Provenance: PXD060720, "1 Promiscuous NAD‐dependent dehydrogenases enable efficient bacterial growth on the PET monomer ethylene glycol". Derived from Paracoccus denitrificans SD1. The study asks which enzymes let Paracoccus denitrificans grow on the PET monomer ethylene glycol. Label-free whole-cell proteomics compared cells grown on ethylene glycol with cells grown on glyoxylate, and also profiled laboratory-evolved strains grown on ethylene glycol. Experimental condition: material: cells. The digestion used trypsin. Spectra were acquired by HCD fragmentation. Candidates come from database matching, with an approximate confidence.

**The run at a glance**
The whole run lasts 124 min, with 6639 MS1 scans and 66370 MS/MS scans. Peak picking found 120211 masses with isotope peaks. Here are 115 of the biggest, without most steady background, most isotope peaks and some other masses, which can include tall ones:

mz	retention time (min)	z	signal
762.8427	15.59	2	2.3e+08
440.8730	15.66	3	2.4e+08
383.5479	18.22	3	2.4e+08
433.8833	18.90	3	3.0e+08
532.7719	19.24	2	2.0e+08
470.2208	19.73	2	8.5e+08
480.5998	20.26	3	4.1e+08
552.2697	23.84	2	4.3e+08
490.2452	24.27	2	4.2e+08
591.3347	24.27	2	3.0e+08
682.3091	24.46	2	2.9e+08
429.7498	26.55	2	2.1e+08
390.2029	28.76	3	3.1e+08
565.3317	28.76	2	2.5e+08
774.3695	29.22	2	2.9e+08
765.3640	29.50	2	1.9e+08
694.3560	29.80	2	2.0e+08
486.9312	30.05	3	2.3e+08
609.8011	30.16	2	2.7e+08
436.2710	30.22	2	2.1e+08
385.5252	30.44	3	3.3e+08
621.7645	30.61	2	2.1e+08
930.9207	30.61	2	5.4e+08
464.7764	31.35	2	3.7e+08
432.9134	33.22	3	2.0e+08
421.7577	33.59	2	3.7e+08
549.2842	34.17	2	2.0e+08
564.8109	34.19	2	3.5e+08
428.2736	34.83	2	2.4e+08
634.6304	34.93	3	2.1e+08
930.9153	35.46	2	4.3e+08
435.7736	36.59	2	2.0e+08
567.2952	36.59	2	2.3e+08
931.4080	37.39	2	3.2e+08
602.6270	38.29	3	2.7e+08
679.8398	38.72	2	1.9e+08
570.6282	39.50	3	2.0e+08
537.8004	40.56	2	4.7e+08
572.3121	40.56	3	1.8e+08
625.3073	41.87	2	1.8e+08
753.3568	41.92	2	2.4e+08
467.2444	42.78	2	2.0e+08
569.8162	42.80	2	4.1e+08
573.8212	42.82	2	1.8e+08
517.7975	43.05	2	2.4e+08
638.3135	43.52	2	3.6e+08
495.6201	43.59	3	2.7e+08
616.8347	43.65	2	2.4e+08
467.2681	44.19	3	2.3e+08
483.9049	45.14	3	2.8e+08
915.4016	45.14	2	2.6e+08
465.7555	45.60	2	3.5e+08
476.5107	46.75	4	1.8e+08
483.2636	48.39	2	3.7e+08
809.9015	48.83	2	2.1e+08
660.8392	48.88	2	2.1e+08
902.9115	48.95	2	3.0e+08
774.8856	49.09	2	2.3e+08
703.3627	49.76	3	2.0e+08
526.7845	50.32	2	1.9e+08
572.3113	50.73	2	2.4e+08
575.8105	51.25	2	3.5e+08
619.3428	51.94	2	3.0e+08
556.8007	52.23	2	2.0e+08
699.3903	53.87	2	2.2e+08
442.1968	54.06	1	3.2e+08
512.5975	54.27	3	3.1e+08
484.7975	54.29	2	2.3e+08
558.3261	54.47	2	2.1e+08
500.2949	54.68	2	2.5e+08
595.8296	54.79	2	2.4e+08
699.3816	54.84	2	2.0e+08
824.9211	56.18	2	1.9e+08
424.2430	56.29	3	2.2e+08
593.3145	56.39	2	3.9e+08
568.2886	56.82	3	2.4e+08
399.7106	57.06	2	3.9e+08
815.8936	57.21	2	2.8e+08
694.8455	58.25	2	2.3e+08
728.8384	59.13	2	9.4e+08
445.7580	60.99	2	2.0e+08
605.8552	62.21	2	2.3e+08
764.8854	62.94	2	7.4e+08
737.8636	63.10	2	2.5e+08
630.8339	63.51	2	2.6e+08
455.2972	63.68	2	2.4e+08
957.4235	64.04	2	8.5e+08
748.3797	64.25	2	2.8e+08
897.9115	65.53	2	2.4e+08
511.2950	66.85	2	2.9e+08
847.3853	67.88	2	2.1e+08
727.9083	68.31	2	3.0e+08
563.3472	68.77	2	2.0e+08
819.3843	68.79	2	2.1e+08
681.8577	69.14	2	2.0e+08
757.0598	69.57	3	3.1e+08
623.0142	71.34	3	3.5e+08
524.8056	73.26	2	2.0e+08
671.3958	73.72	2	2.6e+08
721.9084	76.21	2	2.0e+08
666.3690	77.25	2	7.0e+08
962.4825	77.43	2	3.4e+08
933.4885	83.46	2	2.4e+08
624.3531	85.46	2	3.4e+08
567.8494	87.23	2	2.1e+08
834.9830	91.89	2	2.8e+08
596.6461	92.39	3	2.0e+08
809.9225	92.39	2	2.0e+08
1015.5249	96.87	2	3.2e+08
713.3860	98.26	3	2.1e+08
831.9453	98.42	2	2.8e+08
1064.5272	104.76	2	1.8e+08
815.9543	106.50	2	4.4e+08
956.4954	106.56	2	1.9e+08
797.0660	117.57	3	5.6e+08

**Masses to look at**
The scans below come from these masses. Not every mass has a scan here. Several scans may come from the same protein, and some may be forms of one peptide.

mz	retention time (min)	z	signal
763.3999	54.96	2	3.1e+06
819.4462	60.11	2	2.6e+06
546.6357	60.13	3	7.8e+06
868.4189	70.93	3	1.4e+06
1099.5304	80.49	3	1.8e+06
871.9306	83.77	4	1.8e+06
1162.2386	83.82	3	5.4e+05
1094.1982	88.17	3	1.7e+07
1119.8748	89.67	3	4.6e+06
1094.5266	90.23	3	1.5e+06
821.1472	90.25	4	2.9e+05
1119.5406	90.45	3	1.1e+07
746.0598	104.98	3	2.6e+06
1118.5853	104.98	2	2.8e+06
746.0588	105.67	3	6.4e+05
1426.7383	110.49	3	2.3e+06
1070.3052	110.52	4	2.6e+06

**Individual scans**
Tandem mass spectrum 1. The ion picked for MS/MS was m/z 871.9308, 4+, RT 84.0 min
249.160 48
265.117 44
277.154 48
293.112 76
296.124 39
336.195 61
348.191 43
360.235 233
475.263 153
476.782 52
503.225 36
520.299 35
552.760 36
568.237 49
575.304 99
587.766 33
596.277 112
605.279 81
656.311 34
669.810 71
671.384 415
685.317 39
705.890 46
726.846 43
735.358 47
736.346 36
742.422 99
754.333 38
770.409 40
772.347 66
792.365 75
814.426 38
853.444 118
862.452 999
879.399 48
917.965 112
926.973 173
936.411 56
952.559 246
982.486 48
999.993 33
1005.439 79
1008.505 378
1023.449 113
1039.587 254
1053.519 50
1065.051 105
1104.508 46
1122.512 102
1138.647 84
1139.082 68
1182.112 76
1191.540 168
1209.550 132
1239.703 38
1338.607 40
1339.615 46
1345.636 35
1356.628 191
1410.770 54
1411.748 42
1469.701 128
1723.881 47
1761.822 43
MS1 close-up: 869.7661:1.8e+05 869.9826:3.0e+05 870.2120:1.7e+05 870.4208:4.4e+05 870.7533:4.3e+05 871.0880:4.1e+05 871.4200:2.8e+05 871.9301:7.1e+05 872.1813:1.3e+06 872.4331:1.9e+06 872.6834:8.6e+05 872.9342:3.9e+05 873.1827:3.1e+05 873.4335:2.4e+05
Peak labels: int. LY-CO 249.16; int. YE-CO 265.12; int. LY 277.15; int. YE 293.11; y6²⁺ 336.20; int. SFL 348.19; y3 360.24; y4 475.26; y9²⁺ 476.78; b9-H2O²⁺ 503.23; y10²⁺ 520.30; b10-H2O²⁺ 552.76; y17³⁺ 575.30; b11-H2O²⁺ 596.28; b11²⁺ 605.28; b12-H2O²⁺ 669.81; y6 671.38; y14²⁺ 705.89; b13-NH3²⁺ 726.85; b13²⁺ 735.36; y7 742.42; y15²⁺ 770.41; b6 792.37; y17-H2O²⁺ 853.44; y17²⁺ 862.45; b7 879.40; y18-H2O²⁺ 917.97; y18²⁺ 926.97; b8 936.41; y9 952.56; y19-NH3²⁺ 999.99; b9-H2O 1005.44; y19²⁺ 1008.51; b9 1023.45; y10 1039.59; y20²⁺ 1065.05; b10-H2O 1104.51; b10 1122.51; y11 1138.65; y22²⁺ 1182.11; b11-H2O 1191.54; b11 1209.55; y12 1239.70; b12-H2O 1338.61; b12-H2O iso1 1339.62; b12 1356.63; y14 1410.77; b13 1469.70; y17 1723.88; b15 1761.82
ID: KFTDNWSGSVSFLYEPSEGNTVSPLAPVN(+0.98)GRK (0.99)

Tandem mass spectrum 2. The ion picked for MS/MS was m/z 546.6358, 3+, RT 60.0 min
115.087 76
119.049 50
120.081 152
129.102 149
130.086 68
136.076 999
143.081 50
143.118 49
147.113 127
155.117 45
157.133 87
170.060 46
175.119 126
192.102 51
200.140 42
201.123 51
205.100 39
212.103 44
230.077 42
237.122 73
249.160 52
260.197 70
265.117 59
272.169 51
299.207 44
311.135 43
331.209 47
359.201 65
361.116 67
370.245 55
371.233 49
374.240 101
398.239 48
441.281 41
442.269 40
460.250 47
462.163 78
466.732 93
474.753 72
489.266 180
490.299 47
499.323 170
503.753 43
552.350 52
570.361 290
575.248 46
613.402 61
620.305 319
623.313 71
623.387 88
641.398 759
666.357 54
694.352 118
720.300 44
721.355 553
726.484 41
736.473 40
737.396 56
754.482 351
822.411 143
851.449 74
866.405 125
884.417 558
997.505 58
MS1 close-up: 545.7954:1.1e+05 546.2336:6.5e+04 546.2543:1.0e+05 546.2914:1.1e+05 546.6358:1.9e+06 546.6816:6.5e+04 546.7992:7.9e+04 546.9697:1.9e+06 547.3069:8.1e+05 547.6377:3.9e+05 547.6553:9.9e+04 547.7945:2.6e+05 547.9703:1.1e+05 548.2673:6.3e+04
Peak labels: int. AA-CO 115.09; y1-H2O 129.10; y1-NH3 130.09; Y immonium 136.08; int. AA 143.08; y1 147.11; b2 200.14; int. VT 201.12; int. DN 230.08; int. YT-CO 237.12; y2 260.20; int. YT 265.12; b3 299.21; int. MDN 361.12; y3 374.24; int. TMDN 462.16; y4 489.27; b5 499.32; b6-H2O 552.35; b6 570.36; a7 613.40; y5 620.31; b7-H2O 623.39; b7 641.40; y6 721.36; a8 726.48; b8-H2O 736.47; b14-H2O²⁺ 737.40; b8 754.48; y7-H2O 866.41; y7 884.42; y8 997.51
ID: KAVTVAAIYTMDNIK (0.99)

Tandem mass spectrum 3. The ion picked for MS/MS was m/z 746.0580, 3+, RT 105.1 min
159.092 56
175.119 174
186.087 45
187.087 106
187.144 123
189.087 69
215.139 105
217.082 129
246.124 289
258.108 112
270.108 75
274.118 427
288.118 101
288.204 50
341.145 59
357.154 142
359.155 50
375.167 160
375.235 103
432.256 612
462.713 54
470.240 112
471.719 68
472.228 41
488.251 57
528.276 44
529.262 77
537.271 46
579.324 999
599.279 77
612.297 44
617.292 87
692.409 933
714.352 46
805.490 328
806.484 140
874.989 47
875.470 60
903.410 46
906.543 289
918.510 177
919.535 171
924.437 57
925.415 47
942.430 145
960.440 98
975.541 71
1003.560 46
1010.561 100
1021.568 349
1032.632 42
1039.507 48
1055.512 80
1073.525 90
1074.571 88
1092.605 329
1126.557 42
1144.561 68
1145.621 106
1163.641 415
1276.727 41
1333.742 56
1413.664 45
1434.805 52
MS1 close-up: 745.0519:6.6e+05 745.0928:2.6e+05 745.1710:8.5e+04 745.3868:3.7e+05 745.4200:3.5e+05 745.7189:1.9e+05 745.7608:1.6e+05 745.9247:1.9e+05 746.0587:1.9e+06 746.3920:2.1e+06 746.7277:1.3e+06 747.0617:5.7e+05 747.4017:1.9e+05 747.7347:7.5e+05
Peak labels: W immonium 159.09; y1 175.12; int. GQ 186.09; int. TL-CO 187.14; int. DT-CO 189.09; int. TL 215.14; int. DT 217.08; a2 246.12; int. AAD 258.11; int. ADT-H2O 270.11; b2 274.12; int. ADT 288.12; y2 288.20; b3-H2O 357.15; int. AADT 359.16; b3 375.17; y3 375.24; y4 432.26; b4-H2O 470.24; b4 488.25; y5 579.32; b5-H2O 599.28; b5 617.29; y6 692.41; y7 805.49; y8 906.54; b9-H2O 942.43; b9 960.44; y9-H2O 1003.56; y9 1021.57; b10-H2O 1055.51; b10 1073.53; y10 1092.61; b11-H2O 1126.56; b11 1144.56; y11-H2O 1145.62; y11 1163.64; y12 1276.73; y13 1333.74; b14-H2O 1413.66; y14 1434.81
ID: SWTLEGQTGIAADTLLFGSIR (0.99)

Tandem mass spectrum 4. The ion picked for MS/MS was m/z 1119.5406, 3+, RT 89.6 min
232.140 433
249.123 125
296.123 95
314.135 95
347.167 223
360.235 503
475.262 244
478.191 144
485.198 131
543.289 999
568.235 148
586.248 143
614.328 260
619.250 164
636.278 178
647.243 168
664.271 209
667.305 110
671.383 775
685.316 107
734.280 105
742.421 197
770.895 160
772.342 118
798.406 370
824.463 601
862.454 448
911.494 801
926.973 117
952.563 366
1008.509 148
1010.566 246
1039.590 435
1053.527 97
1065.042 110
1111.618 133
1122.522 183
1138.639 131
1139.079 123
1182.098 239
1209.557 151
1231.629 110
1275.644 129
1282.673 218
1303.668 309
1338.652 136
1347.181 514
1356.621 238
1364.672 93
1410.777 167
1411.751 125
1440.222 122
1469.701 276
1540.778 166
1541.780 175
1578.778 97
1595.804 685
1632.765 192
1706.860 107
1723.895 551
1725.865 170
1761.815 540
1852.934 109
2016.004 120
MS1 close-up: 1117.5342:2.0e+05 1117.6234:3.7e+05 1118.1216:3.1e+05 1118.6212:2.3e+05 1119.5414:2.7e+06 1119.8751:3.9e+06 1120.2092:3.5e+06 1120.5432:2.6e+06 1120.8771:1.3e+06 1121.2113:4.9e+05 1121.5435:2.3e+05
Against scan 1, this peptide measures about 128.09 Da lighter. The peaks in common include that scan's y10, y14, y17, y17²⁺, y18²⁺, y19²⁺, y20²⁺ and y22²⁺. Moved by the same mass: that scan's b6 to 664.27 (b5 here).
Peak labels: b2 249.12; int. EPS-H2O 296.12; int. EPS 314.14; y3 360.24; y4 475.26; b4 478.19; int. PSEGN 485.20; int. PSEGNT 586.25; a5 636.28; b5-NH3 647.24; b5 664.27; y6 671.38; b6-NH3 734.28; y7 742.42; y17²⁺ 862.45; y18²⁺ 926.97; y9 952.56; y19²⁺ 1008.51; y10 1039.59; y20²⁺ 1065.04; y22²⁺ 1182.10; y23²⁺ 1231.63; y25²⁺ 1303.67; y26-NH3²⁺ 1338.65; y26²⁺ 1347.18; y14 1410.78; y27²⁺ 1440.22; y17-NH3 1706.86; y17 1723.90; y18 1852.93; y19 2016.00
ID: FTDNWSGSVSFLYEPSEGNTVSPLAPVN(+0.98)GRK (0.99)

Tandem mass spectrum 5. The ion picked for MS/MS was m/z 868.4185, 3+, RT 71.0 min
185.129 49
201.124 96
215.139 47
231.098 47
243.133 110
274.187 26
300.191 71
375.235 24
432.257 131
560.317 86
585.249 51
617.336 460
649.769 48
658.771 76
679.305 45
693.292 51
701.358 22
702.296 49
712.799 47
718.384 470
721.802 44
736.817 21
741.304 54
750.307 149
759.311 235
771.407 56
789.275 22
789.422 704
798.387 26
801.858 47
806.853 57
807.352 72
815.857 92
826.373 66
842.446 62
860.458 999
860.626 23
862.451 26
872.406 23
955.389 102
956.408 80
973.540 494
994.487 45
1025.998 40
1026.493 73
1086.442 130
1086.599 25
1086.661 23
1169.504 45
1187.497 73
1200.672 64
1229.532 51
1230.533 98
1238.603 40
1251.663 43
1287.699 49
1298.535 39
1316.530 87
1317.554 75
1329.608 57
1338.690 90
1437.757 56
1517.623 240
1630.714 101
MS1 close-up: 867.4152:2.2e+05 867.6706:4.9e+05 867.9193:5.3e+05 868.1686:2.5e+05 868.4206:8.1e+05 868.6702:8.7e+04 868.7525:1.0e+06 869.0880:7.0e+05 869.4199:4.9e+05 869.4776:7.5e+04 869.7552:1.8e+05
Peak labels: int. LA 185.13; int. TV 201.12; int. IE-CO 215.14; int. TE 231.10; int. IE 243.13; y2 274.19; y3 375.24; y4 432.26; y5 560.32; b10-H2O²⁺ 585.25; y6 617.34; b11-H2O²⁺ 649.77; b11²⁺ 658.77; b6 679.31; b12-H2O²⁺ 693.29; y7-NH3 701.36; b12²⁺ 702.30; y7 718.38; b13-H2O²⁺ 721.80; b14-H2O²⁺ 750.31; b14²⁺ 759.31; y8-H2O 771.41; y8 789.42; b15-H2O²⁺ 806.85; b15-H2O²⁺ iso1 807.35; b15²⁺ 815.86; b7 826.37; y9-H2O 842.45; y9 860.46; b16²⁺ 872.41; y10 973.54; b9 1086.44; b10-H2O 1169.50; b10 1187.50; y13 1200.67; y14 1287.70; b11-H2O 1298.54; b11 1316.53; b14 1517.62; b15 1630.71
ID: SPIEHDFEMTESGGLLAATGQGTVR (0.98)

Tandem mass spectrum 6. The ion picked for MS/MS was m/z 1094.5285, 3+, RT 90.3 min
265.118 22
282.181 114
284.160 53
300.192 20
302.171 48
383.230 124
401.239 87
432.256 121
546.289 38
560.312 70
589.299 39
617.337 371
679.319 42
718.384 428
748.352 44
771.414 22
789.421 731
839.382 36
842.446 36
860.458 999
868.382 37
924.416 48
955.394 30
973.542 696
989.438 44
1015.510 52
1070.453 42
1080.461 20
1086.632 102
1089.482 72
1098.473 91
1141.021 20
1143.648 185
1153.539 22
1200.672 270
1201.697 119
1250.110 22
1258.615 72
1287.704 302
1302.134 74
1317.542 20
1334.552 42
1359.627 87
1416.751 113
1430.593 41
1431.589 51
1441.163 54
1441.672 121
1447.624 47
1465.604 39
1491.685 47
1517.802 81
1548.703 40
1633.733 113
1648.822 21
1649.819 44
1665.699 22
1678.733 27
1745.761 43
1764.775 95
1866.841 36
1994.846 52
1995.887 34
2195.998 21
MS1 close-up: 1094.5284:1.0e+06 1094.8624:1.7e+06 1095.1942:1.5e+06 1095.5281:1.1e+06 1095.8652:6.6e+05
Relative to scan 5, the neutral mass is about 678.33 Da heavier. Shared peaks include that scan's y5, y6, y7, y8, y9, y10, y13 and y14. Shifted by that mass, divided by the ion's charge: scan 5's b9 to 1764.78 (b15 here), b11 to 1994.85 (b17 here), b14²⁺ to 1098.47 (b20²⁺ here).
Peak labels: int. TY 265.12; b3-H2O 282.18; int. SLT-H2O 284.16; b3 300.19; int. SLT 302.17; b4-H2O 383.23; b4 401.24; y4 432.26; b5-H2O 546.29; y5 560.31; y6 617.34; b6 679.32; y7 718.38; b7-H2O 748.35; y8-H2O 771.41; y8 789.42; y9-H2O 842.45; y9 860.46; b16-H2O²⁺ 924.42; y10 973.54; b17-NH3²⁺ 989.44; y11 1086.63; b20-H2O²⁺ 1089.48; b20²⁺ 1098.47; y12 1143.65; y22²⁺ 1153.54; y13 1200.67; y24-NH3²⁺ 1250.11; y24²⁺ 1258.62; y14 1287.70; y25²⁺ 1302.13; y26²⁺ 1359.63; y15 1416.75; y27²⁺ 1441.16; y27²⁺ iso1 1441.67; y28²⁺ 1491.69; y16 1517.80; b14 1633.73; y17 1648.82; b15 1764.78; b17 1994.85
ID: VSLTYN(+0.98)SPIEHDFEMTESGGLLAATGQGTVR (0.99)

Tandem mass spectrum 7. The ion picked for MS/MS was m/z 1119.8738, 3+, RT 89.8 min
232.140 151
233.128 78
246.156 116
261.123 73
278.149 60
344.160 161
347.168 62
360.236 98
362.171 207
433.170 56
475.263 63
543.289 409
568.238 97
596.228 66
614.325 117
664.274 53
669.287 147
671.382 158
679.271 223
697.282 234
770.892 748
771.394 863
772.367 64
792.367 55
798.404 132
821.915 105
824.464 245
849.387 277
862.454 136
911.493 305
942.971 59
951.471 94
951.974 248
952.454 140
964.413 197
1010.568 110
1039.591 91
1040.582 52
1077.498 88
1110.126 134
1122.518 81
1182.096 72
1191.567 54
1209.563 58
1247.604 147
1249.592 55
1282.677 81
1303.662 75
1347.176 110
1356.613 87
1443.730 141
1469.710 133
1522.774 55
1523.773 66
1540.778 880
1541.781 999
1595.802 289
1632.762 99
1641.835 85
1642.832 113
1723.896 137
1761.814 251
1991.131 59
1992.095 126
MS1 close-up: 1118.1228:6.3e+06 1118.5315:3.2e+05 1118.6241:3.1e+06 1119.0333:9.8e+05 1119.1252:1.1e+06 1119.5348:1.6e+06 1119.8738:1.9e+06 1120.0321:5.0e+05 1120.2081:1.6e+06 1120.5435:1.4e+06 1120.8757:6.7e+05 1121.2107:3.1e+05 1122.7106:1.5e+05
Peak labels: y2 232.14; y3 347.17; y5 543.29; y6 614.33; b6 792.37; y16²⁺ 798.40; y8 824.46; y9 911.49; y10 1010.57; b10 1122.52; b11 1209.56; y13 1282.68; b12 1356.61; b13 1469.71; y16 1595.80; b14 1632.76; b15 1761.81
ID: KFTDNWSGSVSFLYEPSEGNTVSPLAPVN(+0.98)GR selected as M+1 (0.70)

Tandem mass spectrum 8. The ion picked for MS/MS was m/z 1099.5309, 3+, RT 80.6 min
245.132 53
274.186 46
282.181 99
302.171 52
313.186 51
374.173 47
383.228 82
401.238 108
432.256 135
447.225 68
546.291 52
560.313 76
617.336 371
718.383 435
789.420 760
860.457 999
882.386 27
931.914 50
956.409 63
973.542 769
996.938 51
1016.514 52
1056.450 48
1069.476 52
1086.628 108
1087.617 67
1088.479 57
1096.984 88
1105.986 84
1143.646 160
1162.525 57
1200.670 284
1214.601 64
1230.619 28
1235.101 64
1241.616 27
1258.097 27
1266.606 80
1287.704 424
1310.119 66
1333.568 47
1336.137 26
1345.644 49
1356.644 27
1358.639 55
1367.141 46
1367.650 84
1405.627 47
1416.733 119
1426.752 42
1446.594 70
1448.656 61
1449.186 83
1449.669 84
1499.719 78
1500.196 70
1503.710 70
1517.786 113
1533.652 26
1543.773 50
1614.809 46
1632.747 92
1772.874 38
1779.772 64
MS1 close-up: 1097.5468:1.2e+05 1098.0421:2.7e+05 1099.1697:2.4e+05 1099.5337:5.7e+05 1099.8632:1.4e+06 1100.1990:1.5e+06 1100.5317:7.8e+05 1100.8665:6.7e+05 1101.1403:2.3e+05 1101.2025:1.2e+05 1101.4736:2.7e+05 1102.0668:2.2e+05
Against scan 6, this peptide measures about 15.01 Da heavier. Shared peaks include scan 6's y9, y10, y11, y12, y13, y14, y15 and y16. Moved by the same mass, divided by the ion's charge: that scan's b15 to 1779.77, b20²⁺ to 1105.99, y26²⁺ to 1367.14, y27²⁺ to 1448.66.
Peak labels: y2 274.19; b3-H2O 282.18; int. SLT 302.17; b4-H2O 383.23; b4 401.24; y4 432.26; b5-H2O 546.29; y5 560.31; y6 617.34; y7 718.38; y8 789.42; y9 860.46; b16-H2O²⁺ 931.91; y10 973.54; b17-NH3²⁺ 996.94; y11 1086.63; b20-H2O²⁺ 1096.98; b20²⁺ 1105.99; y12 1143.65; b21²⁺ 1162.53; y13 1200.67; b11 1241.62; y24-NH3²⁺ 1258.10; y24²⁺ 1266.61; y14 1287.70; y25²⁺ 1310.12; b12 1356.64; y26-NH3²⁺ 1358.64; y26²⁺ 1367.14; y26²⁺ iso1 1367.65; y15 1416.73; y27²⁺ 1448.66; b13 1503.71; y16 1517.79; b14 1632.75; b15 1779.77
ID: VSLTYNSPIEHDFEM(+15.99)TESGGLLAATGQGTVR (0.99)

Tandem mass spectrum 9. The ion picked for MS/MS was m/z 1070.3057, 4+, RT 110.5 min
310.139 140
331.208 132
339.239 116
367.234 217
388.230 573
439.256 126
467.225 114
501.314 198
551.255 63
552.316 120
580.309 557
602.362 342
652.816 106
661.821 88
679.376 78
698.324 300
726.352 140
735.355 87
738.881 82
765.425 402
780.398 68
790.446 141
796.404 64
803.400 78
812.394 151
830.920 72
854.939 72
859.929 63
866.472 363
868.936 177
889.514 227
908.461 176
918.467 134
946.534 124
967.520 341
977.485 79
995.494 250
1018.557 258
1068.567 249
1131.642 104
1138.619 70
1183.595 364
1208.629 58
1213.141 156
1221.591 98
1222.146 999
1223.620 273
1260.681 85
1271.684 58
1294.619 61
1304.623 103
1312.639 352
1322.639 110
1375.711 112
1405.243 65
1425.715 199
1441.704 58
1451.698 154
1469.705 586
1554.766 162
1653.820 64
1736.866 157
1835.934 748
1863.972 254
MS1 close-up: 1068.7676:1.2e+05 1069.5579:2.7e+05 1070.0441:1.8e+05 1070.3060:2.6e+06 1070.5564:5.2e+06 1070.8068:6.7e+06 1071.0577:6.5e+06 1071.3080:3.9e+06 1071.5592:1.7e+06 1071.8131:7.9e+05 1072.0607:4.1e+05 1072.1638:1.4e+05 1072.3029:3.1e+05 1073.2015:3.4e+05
Peak labels: y3 331.21; int. PGIV 367.23; y4 388.23; int. PLVE 439.26; int. PPGTN 467.23; y5 501.31; b5 551.26; int. PPGTNI 580.31; y6 602.36; b12-H2O²⁺ 652.82; b12²⁺ 661.82; b6 698.32; b13-H2O²⁺ 726.35; b13²⁺ 735.36; y7 765.43; b15²⁺ 812.39; b16-H2O²⁺ 859.93; y8 866.47; b16²⁺ 868.94; b8 908.46; b17²⁺ 918.47; y9 967.52; b9-H2O 977.49; b9 995.49; y10 1068.57; y11 1183.60; y23-H2O²⁺ 1213.14; b11 1221.59; y23²⁺ 1222.15; y24²⁺ 1271.68; y12-H2O 1294.62; b12-H2O 1304.62; y12 1312.64; b12 1322.64; y27²⁺ 1405.24; y13 1425.72; a13 1441.70; b13-H2O 1451.70; b13 1469.71; y14 1554.77; y15 1653.82; b16 1736.87; b17 1835.93; y17 1863.97
ID: VENAHFPISPETFPGIVPPGTNIPLVELEDTTTYTIGVGR (0.99)

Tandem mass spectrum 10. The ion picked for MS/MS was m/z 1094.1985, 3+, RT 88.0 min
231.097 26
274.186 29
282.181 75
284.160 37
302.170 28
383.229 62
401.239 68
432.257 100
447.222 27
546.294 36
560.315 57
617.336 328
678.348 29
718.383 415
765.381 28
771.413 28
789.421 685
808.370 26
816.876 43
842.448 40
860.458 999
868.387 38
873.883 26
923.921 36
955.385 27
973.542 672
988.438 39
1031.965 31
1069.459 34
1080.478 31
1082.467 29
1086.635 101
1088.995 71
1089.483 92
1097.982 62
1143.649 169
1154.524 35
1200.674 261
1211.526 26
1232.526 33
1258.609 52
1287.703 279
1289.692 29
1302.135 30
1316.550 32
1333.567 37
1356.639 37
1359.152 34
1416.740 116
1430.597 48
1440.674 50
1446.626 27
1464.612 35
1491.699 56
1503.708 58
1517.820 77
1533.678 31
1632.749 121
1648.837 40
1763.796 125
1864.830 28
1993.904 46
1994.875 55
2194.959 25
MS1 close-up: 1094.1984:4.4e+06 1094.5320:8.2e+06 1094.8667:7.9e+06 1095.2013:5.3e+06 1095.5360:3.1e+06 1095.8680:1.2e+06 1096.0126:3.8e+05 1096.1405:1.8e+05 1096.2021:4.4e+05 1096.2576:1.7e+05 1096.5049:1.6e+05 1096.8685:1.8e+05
Relative to scan 6, this peptide measures about 0.99 Da lighter. Recurring here: scan 6's y11, y12, y13, y14, y15, y17, y24²⁺ and y25²⁺. Moved by the same mass, divided by the ion's charge: scan 6's b14 to 1632.75, b15 to 1763.80, b20²⁺ to 1097.98, y26²⁺ to 1359.15, y27²⁺ to 1440.67.
Peak labels: int. TE 231.10; y2 274.19; b3-H2O 282.18; int. SLT-H2O 284.16; int. SLT 302.17; b4-H2O 383.23; b4 401.24; y4 432.26; b5-H2O 546.29; y5 560.32; y6 617.34; b6 678.35; y7 718.38; b7 765.38; y8-H2O 771.41; y8 789.42; b14-NH3²⁺ 808.37; b14²⁺ 816.88; y9-H2O 842.45; y9 860.46; b15-NH3²⁺ 873.88; b16-H2O²⁺ 923.92; y10 973.54; b17-H2O²⁺ 988.44; b18-H2O²⁺ 1031.97; b19²⁺ 1069.46; y11 1086.64; b20-NH3²⁺ 1089.48; b20²⁺ 1097.98; y12 1143.65; b21²⁺ 1154.52; y13 1200.67; y24²⁺ 1258.61; y14 1287.70; y25²⁺ 1302.14; b12 1356.64; y26²⁺ 1359.15; y15 1416.74; y27²⁺ 1440.67; b13 1503.71; b14 1632.75; y17 1648.84; b15 1763.80; b16 1864.83; b17 1993.90; b20 2194.96
ID: VSLTYNSPIEHDFEMTESGGLLAATGQGTVR (0.99)

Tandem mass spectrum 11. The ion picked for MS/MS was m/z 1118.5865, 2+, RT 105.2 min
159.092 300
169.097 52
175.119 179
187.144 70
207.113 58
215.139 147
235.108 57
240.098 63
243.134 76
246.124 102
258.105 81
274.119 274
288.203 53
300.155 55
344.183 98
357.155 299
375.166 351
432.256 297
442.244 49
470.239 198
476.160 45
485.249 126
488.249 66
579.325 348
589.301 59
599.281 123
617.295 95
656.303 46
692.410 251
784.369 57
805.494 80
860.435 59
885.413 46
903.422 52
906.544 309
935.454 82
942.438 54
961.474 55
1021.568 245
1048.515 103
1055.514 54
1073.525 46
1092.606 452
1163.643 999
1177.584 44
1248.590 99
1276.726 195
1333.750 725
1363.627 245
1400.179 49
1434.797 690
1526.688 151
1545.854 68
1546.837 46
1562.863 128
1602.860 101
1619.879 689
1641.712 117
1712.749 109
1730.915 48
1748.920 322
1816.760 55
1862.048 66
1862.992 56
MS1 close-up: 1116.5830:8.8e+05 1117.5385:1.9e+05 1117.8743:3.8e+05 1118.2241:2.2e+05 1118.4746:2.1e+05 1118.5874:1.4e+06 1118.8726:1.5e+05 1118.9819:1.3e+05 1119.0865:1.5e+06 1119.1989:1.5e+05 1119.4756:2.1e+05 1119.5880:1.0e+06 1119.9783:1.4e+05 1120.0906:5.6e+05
The same neutral mass as scan 3, in a different charge state and at about the same time. Recurring here: scan 3's y7, y8, y9, y10, y11, y12, y13 and y14.
Peak labels: W immonium 159.09; y1 175.12; int. TL-CO 187.14; int. TL 215.14; int. LE 243.13; a2 246.12; b2 274.12; y2 288.20; int. LEG 300.16; int. TLE 344.18; b3-H2O 357.16; b3 375.17; y4 432.26; b4-H2O 470.24; b4 488.25; y5 579.33; a5 589.30; b5-H2O 599.28; b5 617.30; b6-H2O 656.30; y6 692.41; b7-H2O 784.37; y7 805.49; b8-H2O 885.41; b8 903.42; y8 906.54; b9-H2O 942.44; y9 1021.57; b10-H2O 1055.51; b10 1073.53; y10 1092.61; y11 1163.64; y12 1276.73; y13 1333.75; y14 1434.80; y15 1562.86; y16-NH3 1602.86; y16 1619.88; y17-H2O 1730.92; y17 1748.92
ID: SWTLEGQTGIAADTLLFGSIR (0.99)

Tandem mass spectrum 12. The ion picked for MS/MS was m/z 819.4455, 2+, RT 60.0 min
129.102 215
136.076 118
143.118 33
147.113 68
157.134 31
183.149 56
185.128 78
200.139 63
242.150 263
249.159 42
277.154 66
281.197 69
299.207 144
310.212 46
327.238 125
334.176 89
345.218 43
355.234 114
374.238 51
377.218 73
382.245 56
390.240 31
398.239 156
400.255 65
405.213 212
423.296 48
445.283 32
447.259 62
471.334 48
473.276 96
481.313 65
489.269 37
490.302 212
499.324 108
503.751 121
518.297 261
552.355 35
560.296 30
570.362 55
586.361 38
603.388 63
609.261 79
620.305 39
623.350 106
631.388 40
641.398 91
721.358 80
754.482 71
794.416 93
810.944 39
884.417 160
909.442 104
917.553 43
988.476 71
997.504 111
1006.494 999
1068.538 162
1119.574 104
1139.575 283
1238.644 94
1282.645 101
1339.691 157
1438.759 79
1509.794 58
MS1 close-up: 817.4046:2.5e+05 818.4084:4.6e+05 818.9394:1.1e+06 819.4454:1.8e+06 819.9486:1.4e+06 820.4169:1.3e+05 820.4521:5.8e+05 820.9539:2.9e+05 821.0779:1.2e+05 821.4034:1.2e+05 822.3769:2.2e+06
Same neutral mass as scan 2, in a different charge state and at about the same time. Shared peaks include scan 2's b8, y1, y3, y4, y5, y6, y7 and y8.
Peak labels: y1-H2O 129.10; Y immonium 136.08; y1 147.11; b2 200.14; int. VAA 242.15; b3-H2O 281.20; b3 299.21; int. VAAI 355.23; y3 374.24; b4-H2O 382.25; b4 400.26; b5-H2O 481.31; y4 489.27; b5 499.32; b6-H2O 552.36; b6 570.36; y5 620.31; b7 641.40; y6 721.36; b8 754.48; prec-NH3²⁺ 810.94; y7 884.42; b9 917.55; y8 997.50; y9 1068.54; y10 1139.58; y11 1238.64; y12 1339.69; y13 1438.76; y14 1509.79
ID: KAVTVAAIYTMDNIK (0.90)

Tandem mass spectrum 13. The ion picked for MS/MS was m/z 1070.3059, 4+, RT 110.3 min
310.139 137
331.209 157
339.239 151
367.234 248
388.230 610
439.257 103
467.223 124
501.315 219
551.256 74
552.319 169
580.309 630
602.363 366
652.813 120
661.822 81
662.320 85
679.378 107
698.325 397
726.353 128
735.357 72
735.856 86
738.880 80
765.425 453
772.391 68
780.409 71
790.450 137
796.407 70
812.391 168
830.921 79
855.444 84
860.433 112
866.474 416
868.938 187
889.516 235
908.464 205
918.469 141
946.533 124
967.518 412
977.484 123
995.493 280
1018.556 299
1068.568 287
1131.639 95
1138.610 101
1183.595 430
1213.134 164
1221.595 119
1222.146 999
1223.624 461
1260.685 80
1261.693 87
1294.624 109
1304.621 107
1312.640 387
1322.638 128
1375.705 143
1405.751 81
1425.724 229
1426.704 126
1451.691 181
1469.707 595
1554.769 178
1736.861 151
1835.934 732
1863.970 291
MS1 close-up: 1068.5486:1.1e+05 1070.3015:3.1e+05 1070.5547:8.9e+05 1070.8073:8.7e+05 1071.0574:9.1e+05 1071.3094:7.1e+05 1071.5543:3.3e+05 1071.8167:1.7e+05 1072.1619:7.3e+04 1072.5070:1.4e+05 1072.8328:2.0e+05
The same precursor as scan 9 and at about the same time. The peaks in common include that scan's y9, y10, y11, y12, y13, y14, y17 and y23²⁺.
Peak labels: y3 331.21; int. PGIV 367.23; y4 388.23; int. PLVE 439.26; int. PPGTN 467.22; y5 501.32; b5 551.26; int. PPGTNI 580.31; y6 602.36; b12-H2O²⁺ 652.81; b12²⁺ 661.82; b12²⁺ iso1 662.32; b6 698.33; b13-H2O²⁺ 726.35; b13²⁺ 735.36; b13²⁺ iso1 735.86; y7 765.43; b15²⁺ 812.39; y8 866.47; b16²⁺ 868.94; b8 908.46; b17²⁺ 918.47; y9 967.52; b9-H2O 977.48; b9 995.49; y10 1068.57; y11 1183.60; y23-H2O²⁺ 1213.13; b11 1221.60; y23²⁺ 1222.15; y12-H2O 1294.62; b12-H2O 1304.62; y12 1312.64; b12 1322.64; y13 1425.72; b13-H2O 1451.69; b13 1469.71; y14 1554.77; b16 1736.86; b17 1835.93; y17 1863.97
ID: VENAHFPISPETFPGIVPPGTNIPLVELEDTTTYTIGVGR (0.99)

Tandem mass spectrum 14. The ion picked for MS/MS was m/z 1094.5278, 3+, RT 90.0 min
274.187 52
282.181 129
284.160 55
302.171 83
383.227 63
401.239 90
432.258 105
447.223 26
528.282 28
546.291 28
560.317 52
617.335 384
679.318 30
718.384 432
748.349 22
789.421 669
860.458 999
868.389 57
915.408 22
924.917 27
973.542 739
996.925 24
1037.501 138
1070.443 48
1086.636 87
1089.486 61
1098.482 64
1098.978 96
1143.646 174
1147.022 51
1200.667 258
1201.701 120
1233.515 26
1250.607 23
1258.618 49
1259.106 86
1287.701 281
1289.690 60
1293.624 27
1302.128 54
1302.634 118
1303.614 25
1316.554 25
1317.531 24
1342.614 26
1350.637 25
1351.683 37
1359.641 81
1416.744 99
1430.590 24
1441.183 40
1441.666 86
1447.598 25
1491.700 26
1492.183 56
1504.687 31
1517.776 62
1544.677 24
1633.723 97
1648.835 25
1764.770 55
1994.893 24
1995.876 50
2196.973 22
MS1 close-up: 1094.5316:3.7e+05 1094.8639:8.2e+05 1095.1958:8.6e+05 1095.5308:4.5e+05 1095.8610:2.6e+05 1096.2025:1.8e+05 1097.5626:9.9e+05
Same precursor as scan 6 and at about the same time. Shared peaks include scan 6's y15, y16, y17, y24²⁺, y25²⁺, y26²⁺, y27²⁺ and y28²⁺.
Peak labels: y2 274.19; b3-H2O 282.18; int. SLT-H2O 284.16; int. SLT 302.17; b4-H2O 383.23; b4 401.24; y4 432.26; b5-H2O 546.29; y5 560.32; y6 617.34; b6 679.32; y7 718.38; b7-H2O 748.35; y8 789.42; y9 860.46; b16-NH3²⁺ 924.92; y10 973.54; y11 1086.64; b20-H2O²⁺ 1089.49; b20²⁺ 1098.48; b20²⁺ iso1 1098.98; y12 1143.65; y13 1200.67; y24²⁺ 1258.62; y14 1287.70; y25-NH3²⁺ 1293.62; y25²⁺ 1302.13; y25²⁺ iso1 1302.63; y26-H2O²⁺ 1350.64; y26²⁺ 1359.64; y15 1416.74; y27²⁺ 1441.18; y28²⁺ 1491.70; b13 1504.69; y16 1517.78; b14 1633.72; y17 1648.84; b15 1764.77; b17 1994.89
ID: VSLTYN(+0.98)SPIEHDFEMTESGGLLAATGQGTVR (0.95)

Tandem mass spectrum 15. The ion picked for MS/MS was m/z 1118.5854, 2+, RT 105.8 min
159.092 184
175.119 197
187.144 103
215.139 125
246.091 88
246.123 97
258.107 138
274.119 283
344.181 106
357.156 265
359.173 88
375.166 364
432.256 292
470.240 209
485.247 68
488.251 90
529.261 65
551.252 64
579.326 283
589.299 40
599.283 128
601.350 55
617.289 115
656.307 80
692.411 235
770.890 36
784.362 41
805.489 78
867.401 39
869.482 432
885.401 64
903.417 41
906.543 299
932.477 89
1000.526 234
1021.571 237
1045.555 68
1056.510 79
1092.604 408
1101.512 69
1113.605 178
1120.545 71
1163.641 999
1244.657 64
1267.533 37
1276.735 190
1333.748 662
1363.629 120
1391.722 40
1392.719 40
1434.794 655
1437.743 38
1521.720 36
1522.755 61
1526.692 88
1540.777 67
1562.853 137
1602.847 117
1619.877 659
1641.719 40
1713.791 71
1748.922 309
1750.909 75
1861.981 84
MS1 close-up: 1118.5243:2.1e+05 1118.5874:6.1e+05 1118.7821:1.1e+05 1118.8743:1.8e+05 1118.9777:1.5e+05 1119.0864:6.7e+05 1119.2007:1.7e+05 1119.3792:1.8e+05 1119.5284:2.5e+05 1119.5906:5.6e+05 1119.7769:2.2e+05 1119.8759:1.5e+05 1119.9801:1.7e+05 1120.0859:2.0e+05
The same precursor as scan 11. The peaks in common include that scan's y10, y11, y12, y13, y14, y15, y16 and y17.
Peak labels: W immonium 159.09; y1 175.12; int. TL-CO 187.14; int. TL 215.14; a2 246.12; int. AAD 258.11; b2 274.12; int. TLE 344.18; b3-H2O 357.16; b3 375.17; y4 432.26; b4-H2O 470.24; b4 488.25; y5 579.33; a5 589.30; b5-H2O 599.28; b5 617.29; b6-H2O 656.31; y6 692.41; b7-H2O 784.36; y7 805.49; b8-H2O 885.40; b8 903.42; y8 906.54; y9 1021.57; b10-NH3 1056.51; y10 1092.60; y11 1163.64; y12 1276.74; y13 1333.75; y14 1434.79; y15 1562.85; y16-NH3 1602.85; y16 1619.88; y17 1748.92; y18 1861.98
ID: SWTLEGQTGIAADTLLFGSIR (0.99)

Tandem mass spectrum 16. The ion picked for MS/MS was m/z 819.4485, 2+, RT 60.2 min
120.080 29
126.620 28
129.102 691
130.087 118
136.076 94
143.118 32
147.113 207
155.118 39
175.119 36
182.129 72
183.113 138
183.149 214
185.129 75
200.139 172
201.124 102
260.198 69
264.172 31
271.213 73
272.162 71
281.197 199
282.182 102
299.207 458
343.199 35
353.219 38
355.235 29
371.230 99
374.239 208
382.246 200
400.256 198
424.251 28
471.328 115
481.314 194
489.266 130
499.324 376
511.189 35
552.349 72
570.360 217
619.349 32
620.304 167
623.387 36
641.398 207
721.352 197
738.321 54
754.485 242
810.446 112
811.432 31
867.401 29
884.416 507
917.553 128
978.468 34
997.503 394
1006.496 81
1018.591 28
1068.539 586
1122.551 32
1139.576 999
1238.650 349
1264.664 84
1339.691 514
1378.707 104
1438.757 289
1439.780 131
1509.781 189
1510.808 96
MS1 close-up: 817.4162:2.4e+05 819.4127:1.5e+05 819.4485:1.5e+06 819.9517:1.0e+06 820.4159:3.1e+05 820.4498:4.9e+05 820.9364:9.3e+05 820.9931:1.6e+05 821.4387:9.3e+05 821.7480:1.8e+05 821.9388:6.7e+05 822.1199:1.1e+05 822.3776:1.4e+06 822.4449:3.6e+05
Same neutral mass as scan 2, in a different charge state and at about the same time. Shared peaks include that scan's y1, y2, y3, y4, y5, y6, y7 and y8.
Peak labels: y1-H2O 129.10; y1-NH3 130.09; Y immonium 136.08; y1 147.11; b2-H2O 182.13; b2-NH3 183.11; int. AI 185.13; b2 200.14; int. VT 201.12; y2 260.20; a3 271.21; int. AVT 272.16; b3-H2O 281.20; b3-NH3 282.18; b3 299.21; int. TVAA 343.20; int. VAAI 355.24; int. AVTV 371.23; y3 374.24; b4-H2O 382.25; b4 400.26; a5 471.33; b5-H2O 481.31; y4 489.27; b5 499.32; int. YTMD 511.19; b6-H2O 552.35; b6 570.36; y5 620.30; b7-H2O 623.39; b7 641.40; y6 721.35; b8 754.49; prec-H2O²⁺ 810.45; y7-NH3 867.40; y7 884.42; b9 917.55; y8 997.50; b10 1018.59; y9 1068.54; y10-NH3 1122.55; y10 1139.58; y11 1238.65; b12 1264.66; y12 1339.69; b13 1378.71; y13 1438.76
ID: KAVTVAAIYTMDNIK (0.99)

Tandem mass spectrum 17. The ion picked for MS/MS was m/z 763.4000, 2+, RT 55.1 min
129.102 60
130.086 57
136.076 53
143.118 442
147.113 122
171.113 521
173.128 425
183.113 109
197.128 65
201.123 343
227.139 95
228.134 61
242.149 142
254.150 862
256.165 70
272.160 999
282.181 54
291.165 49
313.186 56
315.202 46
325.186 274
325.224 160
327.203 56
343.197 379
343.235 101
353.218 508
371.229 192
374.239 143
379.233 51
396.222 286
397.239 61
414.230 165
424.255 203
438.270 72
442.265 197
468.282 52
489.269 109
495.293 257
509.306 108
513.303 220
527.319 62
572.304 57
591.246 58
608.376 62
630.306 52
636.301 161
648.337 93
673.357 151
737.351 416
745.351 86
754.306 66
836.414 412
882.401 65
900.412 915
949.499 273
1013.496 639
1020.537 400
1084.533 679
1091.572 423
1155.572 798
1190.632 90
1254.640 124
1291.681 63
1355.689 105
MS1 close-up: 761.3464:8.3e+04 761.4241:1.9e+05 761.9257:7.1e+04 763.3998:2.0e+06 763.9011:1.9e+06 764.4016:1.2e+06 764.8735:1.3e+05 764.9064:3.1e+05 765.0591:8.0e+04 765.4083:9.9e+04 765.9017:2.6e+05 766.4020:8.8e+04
Against scan 12, the neutral mass is about 112.09 Da lighter. Shared peaks include that scan's y1, y3 and y4.
Peak labels: y1-H2O 129.10; y1-NH3 130.09; Y immonium 136.08; a2 143.12; y1 147.11; b2 171.11; int. VT-CO 173.13; int. VT-H2O 183.11; int. VT 201.12; int. NI 228.13; int. VAA 242.15; b3-H2O 254.15; int. AAI 256.17; b3 272.16; int. TVAA 343.20; a4 343.24; b4-H2O 353.22; b4 371.23; y3 374.24; b5-H2O 424.26; b5 442.27; y4 489.27; b6-H2O 495.29; b6 513.30; y5-CH4SO 572.30; b7-H2O 608.38; y5 636.30; y6 737.35; y7-CH4SO 836.41; y7-H2O 882.40; y7 900.41; y8-CH4SO 949.50; y8 1013.50; y9-CH4SO 1020.54; y9 1084.53; y10-CH4SO 1091.57; y10 1155.57; y11 1254.64; y12-CH4SO 1291.68; y12 1355.69
ID: AVTVAAIYTM(+15.99)DNIK (0.99)

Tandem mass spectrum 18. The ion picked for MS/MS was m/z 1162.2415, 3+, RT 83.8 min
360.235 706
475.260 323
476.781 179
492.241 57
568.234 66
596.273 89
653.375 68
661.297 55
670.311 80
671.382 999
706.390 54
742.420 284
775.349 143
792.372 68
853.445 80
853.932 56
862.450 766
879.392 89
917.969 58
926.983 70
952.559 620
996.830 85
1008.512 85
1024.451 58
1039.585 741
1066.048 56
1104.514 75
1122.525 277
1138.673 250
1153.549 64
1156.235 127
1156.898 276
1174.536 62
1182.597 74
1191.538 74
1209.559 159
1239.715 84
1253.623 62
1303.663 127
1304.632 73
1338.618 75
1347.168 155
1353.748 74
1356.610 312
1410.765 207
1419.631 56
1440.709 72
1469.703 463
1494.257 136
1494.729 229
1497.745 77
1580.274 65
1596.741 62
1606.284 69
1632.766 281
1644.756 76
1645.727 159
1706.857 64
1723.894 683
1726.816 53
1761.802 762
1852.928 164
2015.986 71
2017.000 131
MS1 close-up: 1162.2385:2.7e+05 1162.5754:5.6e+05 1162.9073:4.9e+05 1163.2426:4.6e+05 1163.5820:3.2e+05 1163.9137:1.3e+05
The same neutral mass as scan 1, at another charge and at about the same time. The peaks in common include scan 1's y10, y11, y12, y14, y17, y17²⁺, y18²⁺ and y19²⁺.
Peak labels: y3 360.24; y4 475.26; y9²⁺ 476.78; b4 492.24; b11-H2O²⁺ 596.27; b12-NH3²⁺ 670.31; y6 671.38; y7 742.42; b6-NH3 775.35; b6 792.37; y17-H2O²⁺ 853.45; y17-NH3²⁺ 853.93; y17²⁺ 862.45; b7 879.39; y18-H2O²⁺ 917.97; y18²⁺ 926.98; y9 952.56; y19²⁺ 1008.51; y10 1039.59; b10-H2O 1104.51; b10 1122.53; y11 1138.67; prec-H2O³⁺ 1156.24; b11-H2O 1191.54; b11 1209.56; y12 1239.72; y25²⁺ 1303.66; b12-H2O 1338.62; y26²⁺ 1347.17; y13 1353.75; b12 1356.61; y14 1410.77; b13 1469.70; y30-NH3²⁺ 1596.74; b14 1632.77; y17-NH3 1706.86; y17 1723.89; b15 1761.80; y18 1852.93; y19 2015.99; y19 iso1 2017.00
ID: KFTDNWSGSVSFLYEPSEGNTVSPLAPVN(+0.98)GRK (0.99)

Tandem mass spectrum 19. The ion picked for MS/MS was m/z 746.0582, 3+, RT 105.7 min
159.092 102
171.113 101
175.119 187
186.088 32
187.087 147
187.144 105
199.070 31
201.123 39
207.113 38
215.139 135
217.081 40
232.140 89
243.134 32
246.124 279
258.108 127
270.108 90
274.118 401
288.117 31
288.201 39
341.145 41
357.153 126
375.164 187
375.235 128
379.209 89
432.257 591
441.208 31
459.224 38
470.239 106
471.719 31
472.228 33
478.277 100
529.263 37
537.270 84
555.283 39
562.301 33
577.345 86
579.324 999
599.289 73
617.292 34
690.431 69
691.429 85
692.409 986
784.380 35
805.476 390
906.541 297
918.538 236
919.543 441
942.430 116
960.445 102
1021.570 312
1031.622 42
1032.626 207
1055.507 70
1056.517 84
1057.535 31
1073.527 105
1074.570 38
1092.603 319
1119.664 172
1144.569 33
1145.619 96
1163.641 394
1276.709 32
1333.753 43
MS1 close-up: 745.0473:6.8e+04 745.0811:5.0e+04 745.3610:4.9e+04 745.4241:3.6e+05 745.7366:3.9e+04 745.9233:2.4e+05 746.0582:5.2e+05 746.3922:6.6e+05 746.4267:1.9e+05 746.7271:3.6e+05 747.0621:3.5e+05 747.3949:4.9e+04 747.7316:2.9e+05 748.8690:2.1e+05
Same precursor as scan 3. The peaks in common include that scan's y4, y5, y6, y8, y9, y10, y11 and y13.
Peak labels: W immonium 159.09; y1 175.12; int. GQ 186.09; int. TL-CO 187.14; int. DT-H2O 199.07; int. SI 201.12; int. TL 215.14; int. DT 217.08; int. LE 243.13; a2 246.12; int. AAD 258.11; int. ADT-H2O 270.11; b2 274.12; int. ADT 288.12; y2 288.20; b3-H2O 357.15; b3 375.16; y3 375.24; y4 432.26; b4-H2O 470.24; y5-NH3 562.30; y5 579.32; b5-H2O 599.29; b5 617.29; y6 692.41; y8 906.54; b9-H2O 942.43; b9 960.45; y9 1021.57; b10-H2O 1055.51; b10-H2O iso1 1056.52; b10 1073.53; y10 1092.60; b11 1144.57; y11-H2O 1145.62; y11 1163.64; y13 1333.75
ID: SWTLEGQTGIAADTLLFGSIR (0.99)
Looks chimeric with: LGSNSLIDLVVFGR [z=2] - b2 171.11; y2 232.14; y3 379.21; y4 478.28; y5 577.35; y6 690.43; y8 918.54; y9 1031.62

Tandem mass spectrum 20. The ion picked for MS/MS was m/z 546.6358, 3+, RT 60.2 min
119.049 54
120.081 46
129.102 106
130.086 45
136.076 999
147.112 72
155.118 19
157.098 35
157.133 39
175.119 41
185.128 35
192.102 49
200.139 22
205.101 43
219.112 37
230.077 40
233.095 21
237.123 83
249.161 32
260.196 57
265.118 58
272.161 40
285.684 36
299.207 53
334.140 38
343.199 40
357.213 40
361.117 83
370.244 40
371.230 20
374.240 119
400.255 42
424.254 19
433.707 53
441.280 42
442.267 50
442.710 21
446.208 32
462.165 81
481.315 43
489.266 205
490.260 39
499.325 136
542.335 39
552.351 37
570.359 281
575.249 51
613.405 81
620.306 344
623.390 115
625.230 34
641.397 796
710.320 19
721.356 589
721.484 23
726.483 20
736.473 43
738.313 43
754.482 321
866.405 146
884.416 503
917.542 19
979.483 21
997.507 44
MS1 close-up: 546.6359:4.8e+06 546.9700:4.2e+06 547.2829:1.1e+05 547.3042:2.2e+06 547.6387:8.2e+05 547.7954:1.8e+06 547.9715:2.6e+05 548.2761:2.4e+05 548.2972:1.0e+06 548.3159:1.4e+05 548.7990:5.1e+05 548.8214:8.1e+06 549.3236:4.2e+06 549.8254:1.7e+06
Same precursor as scan 2 and at about the same time. The peaks in common include that scan's y1, y2, y3, y4, y5, y6, y7 and y8.
Peak labels: y1-H2O 129.10; y1-NH3 130.09; Y immonium 136.08; y1 147.11; int. AI-CO 157.13; int. AI 185.13; b2 200.14; int. TM-CO 205.10; int. DN 230.08; int. TM 233.10; int. YT-CO 237.12; y2 260.20; int. YT 265.12; int. AVT 272.16; b6²⁺ 285.68; b3 299.21; int. TVAA 343.20; y3-NH3 357.21; int. MDN 361.12; int. AVTV 371.23; y3 374.24; b4 400.26; y7-H2O²⁺ 433.71; y7²⁺ 442.71; int. TMDN 462.17; b5-H2O 481.32; y4 489.27; b5 499.33; b6-H2O 552.35; b6 570.36; a7 613.41; y5 620.31; b7-H2O 623.39; b7 641.40; y6 721.36; a8 726.48; b8-H2O 736.47; b8 754.48; y7-H2O 866.41; y7 884.42; b9 917.54; y8-H2O 979.48; y8 997.51
ID: KAVTVAAIYTMDNIK (0.99)

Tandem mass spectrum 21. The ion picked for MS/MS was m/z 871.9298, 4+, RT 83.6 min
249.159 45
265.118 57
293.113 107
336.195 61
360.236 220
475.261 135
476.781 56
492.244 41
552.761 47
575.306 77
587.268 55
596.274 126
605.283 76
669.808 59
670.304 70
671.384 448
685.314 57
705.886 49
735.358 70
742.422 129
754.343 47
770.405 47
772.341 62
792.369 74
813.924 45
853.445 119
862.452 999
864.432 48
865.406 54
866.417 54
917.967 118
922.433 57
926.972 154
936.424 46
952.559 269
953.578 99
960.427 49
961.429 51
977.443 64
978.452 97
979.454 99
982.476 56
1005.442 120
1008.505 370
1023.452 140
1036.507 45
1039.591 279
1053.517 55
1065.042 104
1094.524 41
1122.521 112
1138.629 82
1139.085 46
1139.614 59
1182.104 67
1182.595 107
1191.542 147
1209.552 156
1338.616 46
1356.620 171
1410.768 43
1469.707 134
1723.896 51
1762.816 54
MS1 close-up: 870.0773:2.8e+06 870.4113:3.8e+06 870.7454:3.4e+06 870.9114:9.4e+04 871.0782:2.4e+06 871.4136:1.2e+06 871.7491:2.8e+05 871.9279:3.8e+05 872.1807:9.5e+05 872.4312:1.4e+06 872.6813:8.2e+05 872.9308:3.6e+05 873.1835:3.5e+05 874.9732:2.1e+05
The same precursor as scan 1 and at about the same time. Recurring here: that scan's y15²⁺, y17, y17²⁺, y17³⁺, y18²⁺, y19²⁺, y20²⁺ and y22²⁺.
Peak labels: int. YE-CO 265.12; int. YE 293.11; y6²⁺ 336.20; y3 360.24; y4 475.26; y9²⁺ 476.78; b4 492.24; b10-H2O²⁺ 552.76; y17³⁺ 575.31; b11-H2O²⁺ 596.27; b11²⁺ 605.28; b12-H2O²⁺ 669.81; b12-NH3²⁺ 670.30; y6 671.38; y14²⁺ 705.89; b13²⁺ 735.36; y7 742.42; y15²⁺ 770.41; b6 792.37; y16²⁺ 813.92; y17-H2O²⁺ 853.45; y17²⁺ 862.45; y18-H2O²⁺ 917.97; y18²⁺ 926.97; b8 936.42; y9 952.56; b9-H2O 1005.44; y19²⁺ 1008.51; b9 1023.45; y10 1039.59; y20²⁺ 1065.04; a10 1094.52; b10 1122.52; y22²⁺ 1182.10; b11-H2O 1191.54; b11 1209.55; b12-H2O 1338.62; b12 1356.62; y14 1410.77; b13 1469.71; y17 1723.90
ID: KFTDNWSGSVSFLYEPSEGNTVSPLAPVN(+0.98)GRK (0.99)

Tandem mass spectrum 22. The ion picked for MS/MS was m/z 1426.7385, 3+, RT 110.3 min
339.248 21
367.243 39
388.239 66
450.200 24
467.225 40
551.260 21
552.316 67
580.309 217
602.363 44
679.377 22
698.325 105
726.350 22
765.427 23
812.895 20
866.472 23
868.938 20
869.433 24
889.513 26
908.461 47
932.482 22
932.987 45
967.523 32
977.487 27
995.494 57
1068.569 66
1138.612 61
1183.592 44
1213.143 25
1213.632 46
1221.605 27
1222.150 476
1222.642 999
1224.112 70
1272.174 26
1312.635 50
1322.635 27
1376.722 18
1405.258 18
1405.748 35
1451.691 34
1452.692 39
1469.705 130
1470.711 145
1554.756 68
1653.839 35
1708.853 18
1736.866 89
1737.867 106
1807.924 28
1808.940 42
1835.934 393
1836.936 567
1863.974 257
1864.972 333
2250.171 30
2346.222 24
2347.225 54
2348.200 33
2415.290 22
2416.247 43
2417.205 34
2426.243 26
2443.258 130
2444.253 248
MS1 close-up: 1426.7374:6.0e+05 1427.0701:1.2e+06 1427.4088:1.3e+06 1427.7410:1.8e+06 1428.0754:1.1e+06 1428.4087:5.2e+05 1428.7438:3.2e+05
The same neutral mass as scan 9, in a different charge state and at about the same time. The peaks in common include scan 9's y10, y11, y12, y14, y15, y17, y23²⁺ and y27²⁺.
Peak labels: int. PPGTN 467.23; b5 551.26; int. PPGTNI 580.31; y6 602.36; b6 698.33; b13-H2O²⁺ 726.35; y7 765.43; y8 866.47; b16²⁺ 868.94; b16²⁺ iso1 869.43; b8 908.46; y17²⁺ 932.48; y17²⁺ iso1 932.99; y9 967.52; b9-H2O 977.49; b9 995.49; y10 1068.57; y11 1183.59; y23-H2O²⁺ 1213.14; y23-NH3²⁺ 1213.63; b11 1221.61; y23²⁺ 1222.15; y23²⁺ iso1 1222.64; y12 1312.64; b12 1322.64; y27²⁺ 1405.26; y27²⁺ iso1 1405.75; b13-H2O 1451.69; b13-NH3 1452.69; b13 1469.71; b13 iso1 1470.71; y14 1554.76; y15 1653.84; b16 1736.87; b16 iso1 1737.87; b17 1835.93; b17 iso1 1836.94; y17 1863.97; y17 iso1 1864.97; y22 2346.22; y22 iso1 2347.23; y23-NH3 2426.24; y23 2443.26; y23 iso1 2444.25
ID: VENAHFPISPETFPGIVPPGTNIPLVELEDTTTYTIGVGR (0.99)

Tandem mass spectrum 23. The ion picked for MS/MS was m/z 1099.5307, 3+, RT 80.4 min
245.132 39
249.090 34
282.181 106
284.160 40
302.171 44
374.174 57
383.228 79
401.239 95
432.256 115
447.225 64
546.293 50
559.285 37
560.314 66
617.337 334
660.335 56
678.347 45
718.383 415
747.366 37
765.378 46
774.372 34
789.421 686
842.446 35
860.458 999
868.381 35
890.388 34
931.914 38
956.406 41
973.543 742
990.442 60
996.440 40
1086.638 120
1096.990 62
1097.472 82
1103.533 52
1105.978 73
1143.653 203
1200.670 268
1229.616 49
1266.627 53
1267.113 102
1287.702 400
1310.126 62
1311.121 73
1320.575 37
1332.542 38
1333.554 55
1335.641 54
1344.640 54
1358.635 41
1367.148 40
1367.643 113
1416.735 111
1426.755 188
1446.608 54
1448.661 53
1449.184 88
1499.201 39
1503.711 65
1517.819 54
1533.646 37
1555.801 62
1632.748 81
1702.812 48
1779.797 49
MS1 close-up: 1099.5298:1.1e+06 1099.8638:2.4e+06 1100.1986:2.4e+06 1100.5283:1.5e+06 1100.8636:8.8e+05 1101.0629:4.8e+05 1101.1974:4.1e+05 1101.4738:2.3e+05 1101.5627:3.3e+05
The same precursor as scan 8 and at about the same time. Recurring here: that scan's y11, y12, y13, y14, y15, y25²⁺, y26²⁺ and y27²⁺.
Peak labels: int. M(+15.99)T 249.09; b3-H2O 282.18; int. SLT-H2O 284.16; int. SLT 302.17; b4-H2O 383.23; b4 401.24; y4 432.26; b5-H2O 546.29; y5 560.31; y6 617.34; b6-H2O 660.34; b6 678.35; y7 718.38; b7-H2O 747.37; b7 765.38; y8 789.42; y9-H2O 842.45; y9 860.46; b15²⁺ 890.39; b16-H2O²⁺ 931.91; y10 973.54; b17-H2O²⁺ 996.44; y11 1086.64; b20-NH3²⁺ 1097.47; b20²⁺ 1105.98; y12 1143.65; y13 1200.67; y14 1287.70; y25²⁺ 1310.13; y26-NH3²⁺ 1358.64; y26²⁺ 1367.15; y26²⁺ iso1 1367.64; y15 1416.74; y27²⁺ 1448.66; y28²⁺ 1499.20; b13 1503.71; b14 1632.75; b15 1779.80
ID: VSLTYNSPIEHDFEM(+15.99)TESGGLLAATGQGTVR (0.99)

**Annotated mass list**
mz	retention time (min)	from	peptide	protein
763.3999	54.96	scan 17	AVTVAAIYTM(+15.99)DNIK	Membrane protein involved in aromatic hydrocarbon degradation (A1AZK8)
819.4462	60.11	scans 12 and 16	KAVTVAAIYTMDNIK	Membrane protein involved in aromatic hydrocarbon degradation (A1AZK8)
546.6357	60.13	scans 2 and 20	KAVTVAAIYTMDNIK	Membrane protein involved in aromatic hydrocarbon degradation (A1AZK8)
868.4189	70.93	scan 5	SPIEHDFEMTESGGLLAATGQGTVR	Membrane protein involved in aromatic hydrocarbon degradation (A1AZK8)
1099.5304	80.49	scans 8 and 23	VSLTYNSPIEHDFEM(+15.99)TESGGLLAATGQGTVR	Membrane protein involved in aromatic hydrocarbon degradation (A1AZK8)
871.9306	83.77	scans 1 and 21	KFTDNWSGSVSFLYEPSEGNTVSPLAPVN(+0.98)GRK	Membrane protein involved in aromatic hydrocarbon degradation (A1AZK8)
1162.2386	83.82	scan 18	KFTDNWSGSVSFLYEPSEGNTVSPLAPVN(+0.98)GRK	Membrane protein involved in aromatic hydrocarbon degradation (A1AZK8)
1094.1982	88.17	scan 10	VSLTYNSPIEHDFEMTESGGLLAATGQGTVR	Membrane protein involved in aromatic hydrocarbon degradation (A1AZK8)
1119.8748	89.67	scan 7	KFTDNWSGSVSFLYEPSEGNTVSPLAPVN(+0.98)GR selected as M+1 (uncertain)	Membrane protein involved in aromatic hydrocarbon degradation (A1AZK8), if the peptide is right
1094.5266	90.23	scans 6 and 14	VSLTYN(+0.98)SPIEHDFEMTESGGLLAATGQGTVR	Membrane protein involved in aromatic hydrocarbon degradation (A1AZK8)
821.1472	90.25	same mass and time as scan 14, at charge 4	VSLTYN(+0.98)SPIEHDFEMTESGGLLAATGQGTVR	Membrane protein involved in aromatic hydrocarbon degradation (A1AZK8)
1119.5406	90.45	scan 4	FTDNWSGSVSFLYEPSEGNTVSPLAPVN(+0.98)GRK	Membrane protein involved in aromatic hydrocarbon degradation (A1AZK8)
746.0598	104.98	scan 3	SWTLEGQTGIAADTLLFGSIR	Membrane protein involved in aromatic hydrocarbon degradation (A1AZK8)
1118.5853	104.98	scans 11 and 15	SWTLEGQTGIAADTLLFGSIR	Membrane protein involved in aromatic hydrocarbon degradation (A1AZK8)
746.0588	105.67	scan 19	SWTLEGQTGIAADTLLFGSIR	Membrane protein involved in aromatic hydrocarbon degradation (A1AZK8)
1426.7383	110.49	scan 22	VENAHFPISPETFPGIVPPGTNIPLVELEDTTTYTIGVGR	Membrane protein involved in aromatic hydrocarbon degradation (A1AZK8)
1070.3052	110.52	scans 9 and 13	VENAHFPISPETFPGIVPPGTNIPLVELEDTTTYTIGVGR	Membrane protein involved in aromatic hydrocarbon degradation (A1AZK8)

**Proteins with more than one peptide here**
- Scans 1, 2, 3, 4, 5, 6, 8, 9, 10, 11, 12, 13, 14, 15, 16, 17, 18, 19, 20, 21, 22 and 23: 8 peptides of Membrane protein involved in aromatic hydrocarbon degradation (Pden_0590, A1AZK8). These scans cover residues 186-216, 226-246 and 255-340 of its 385 residues. Scan 7 may belong here too.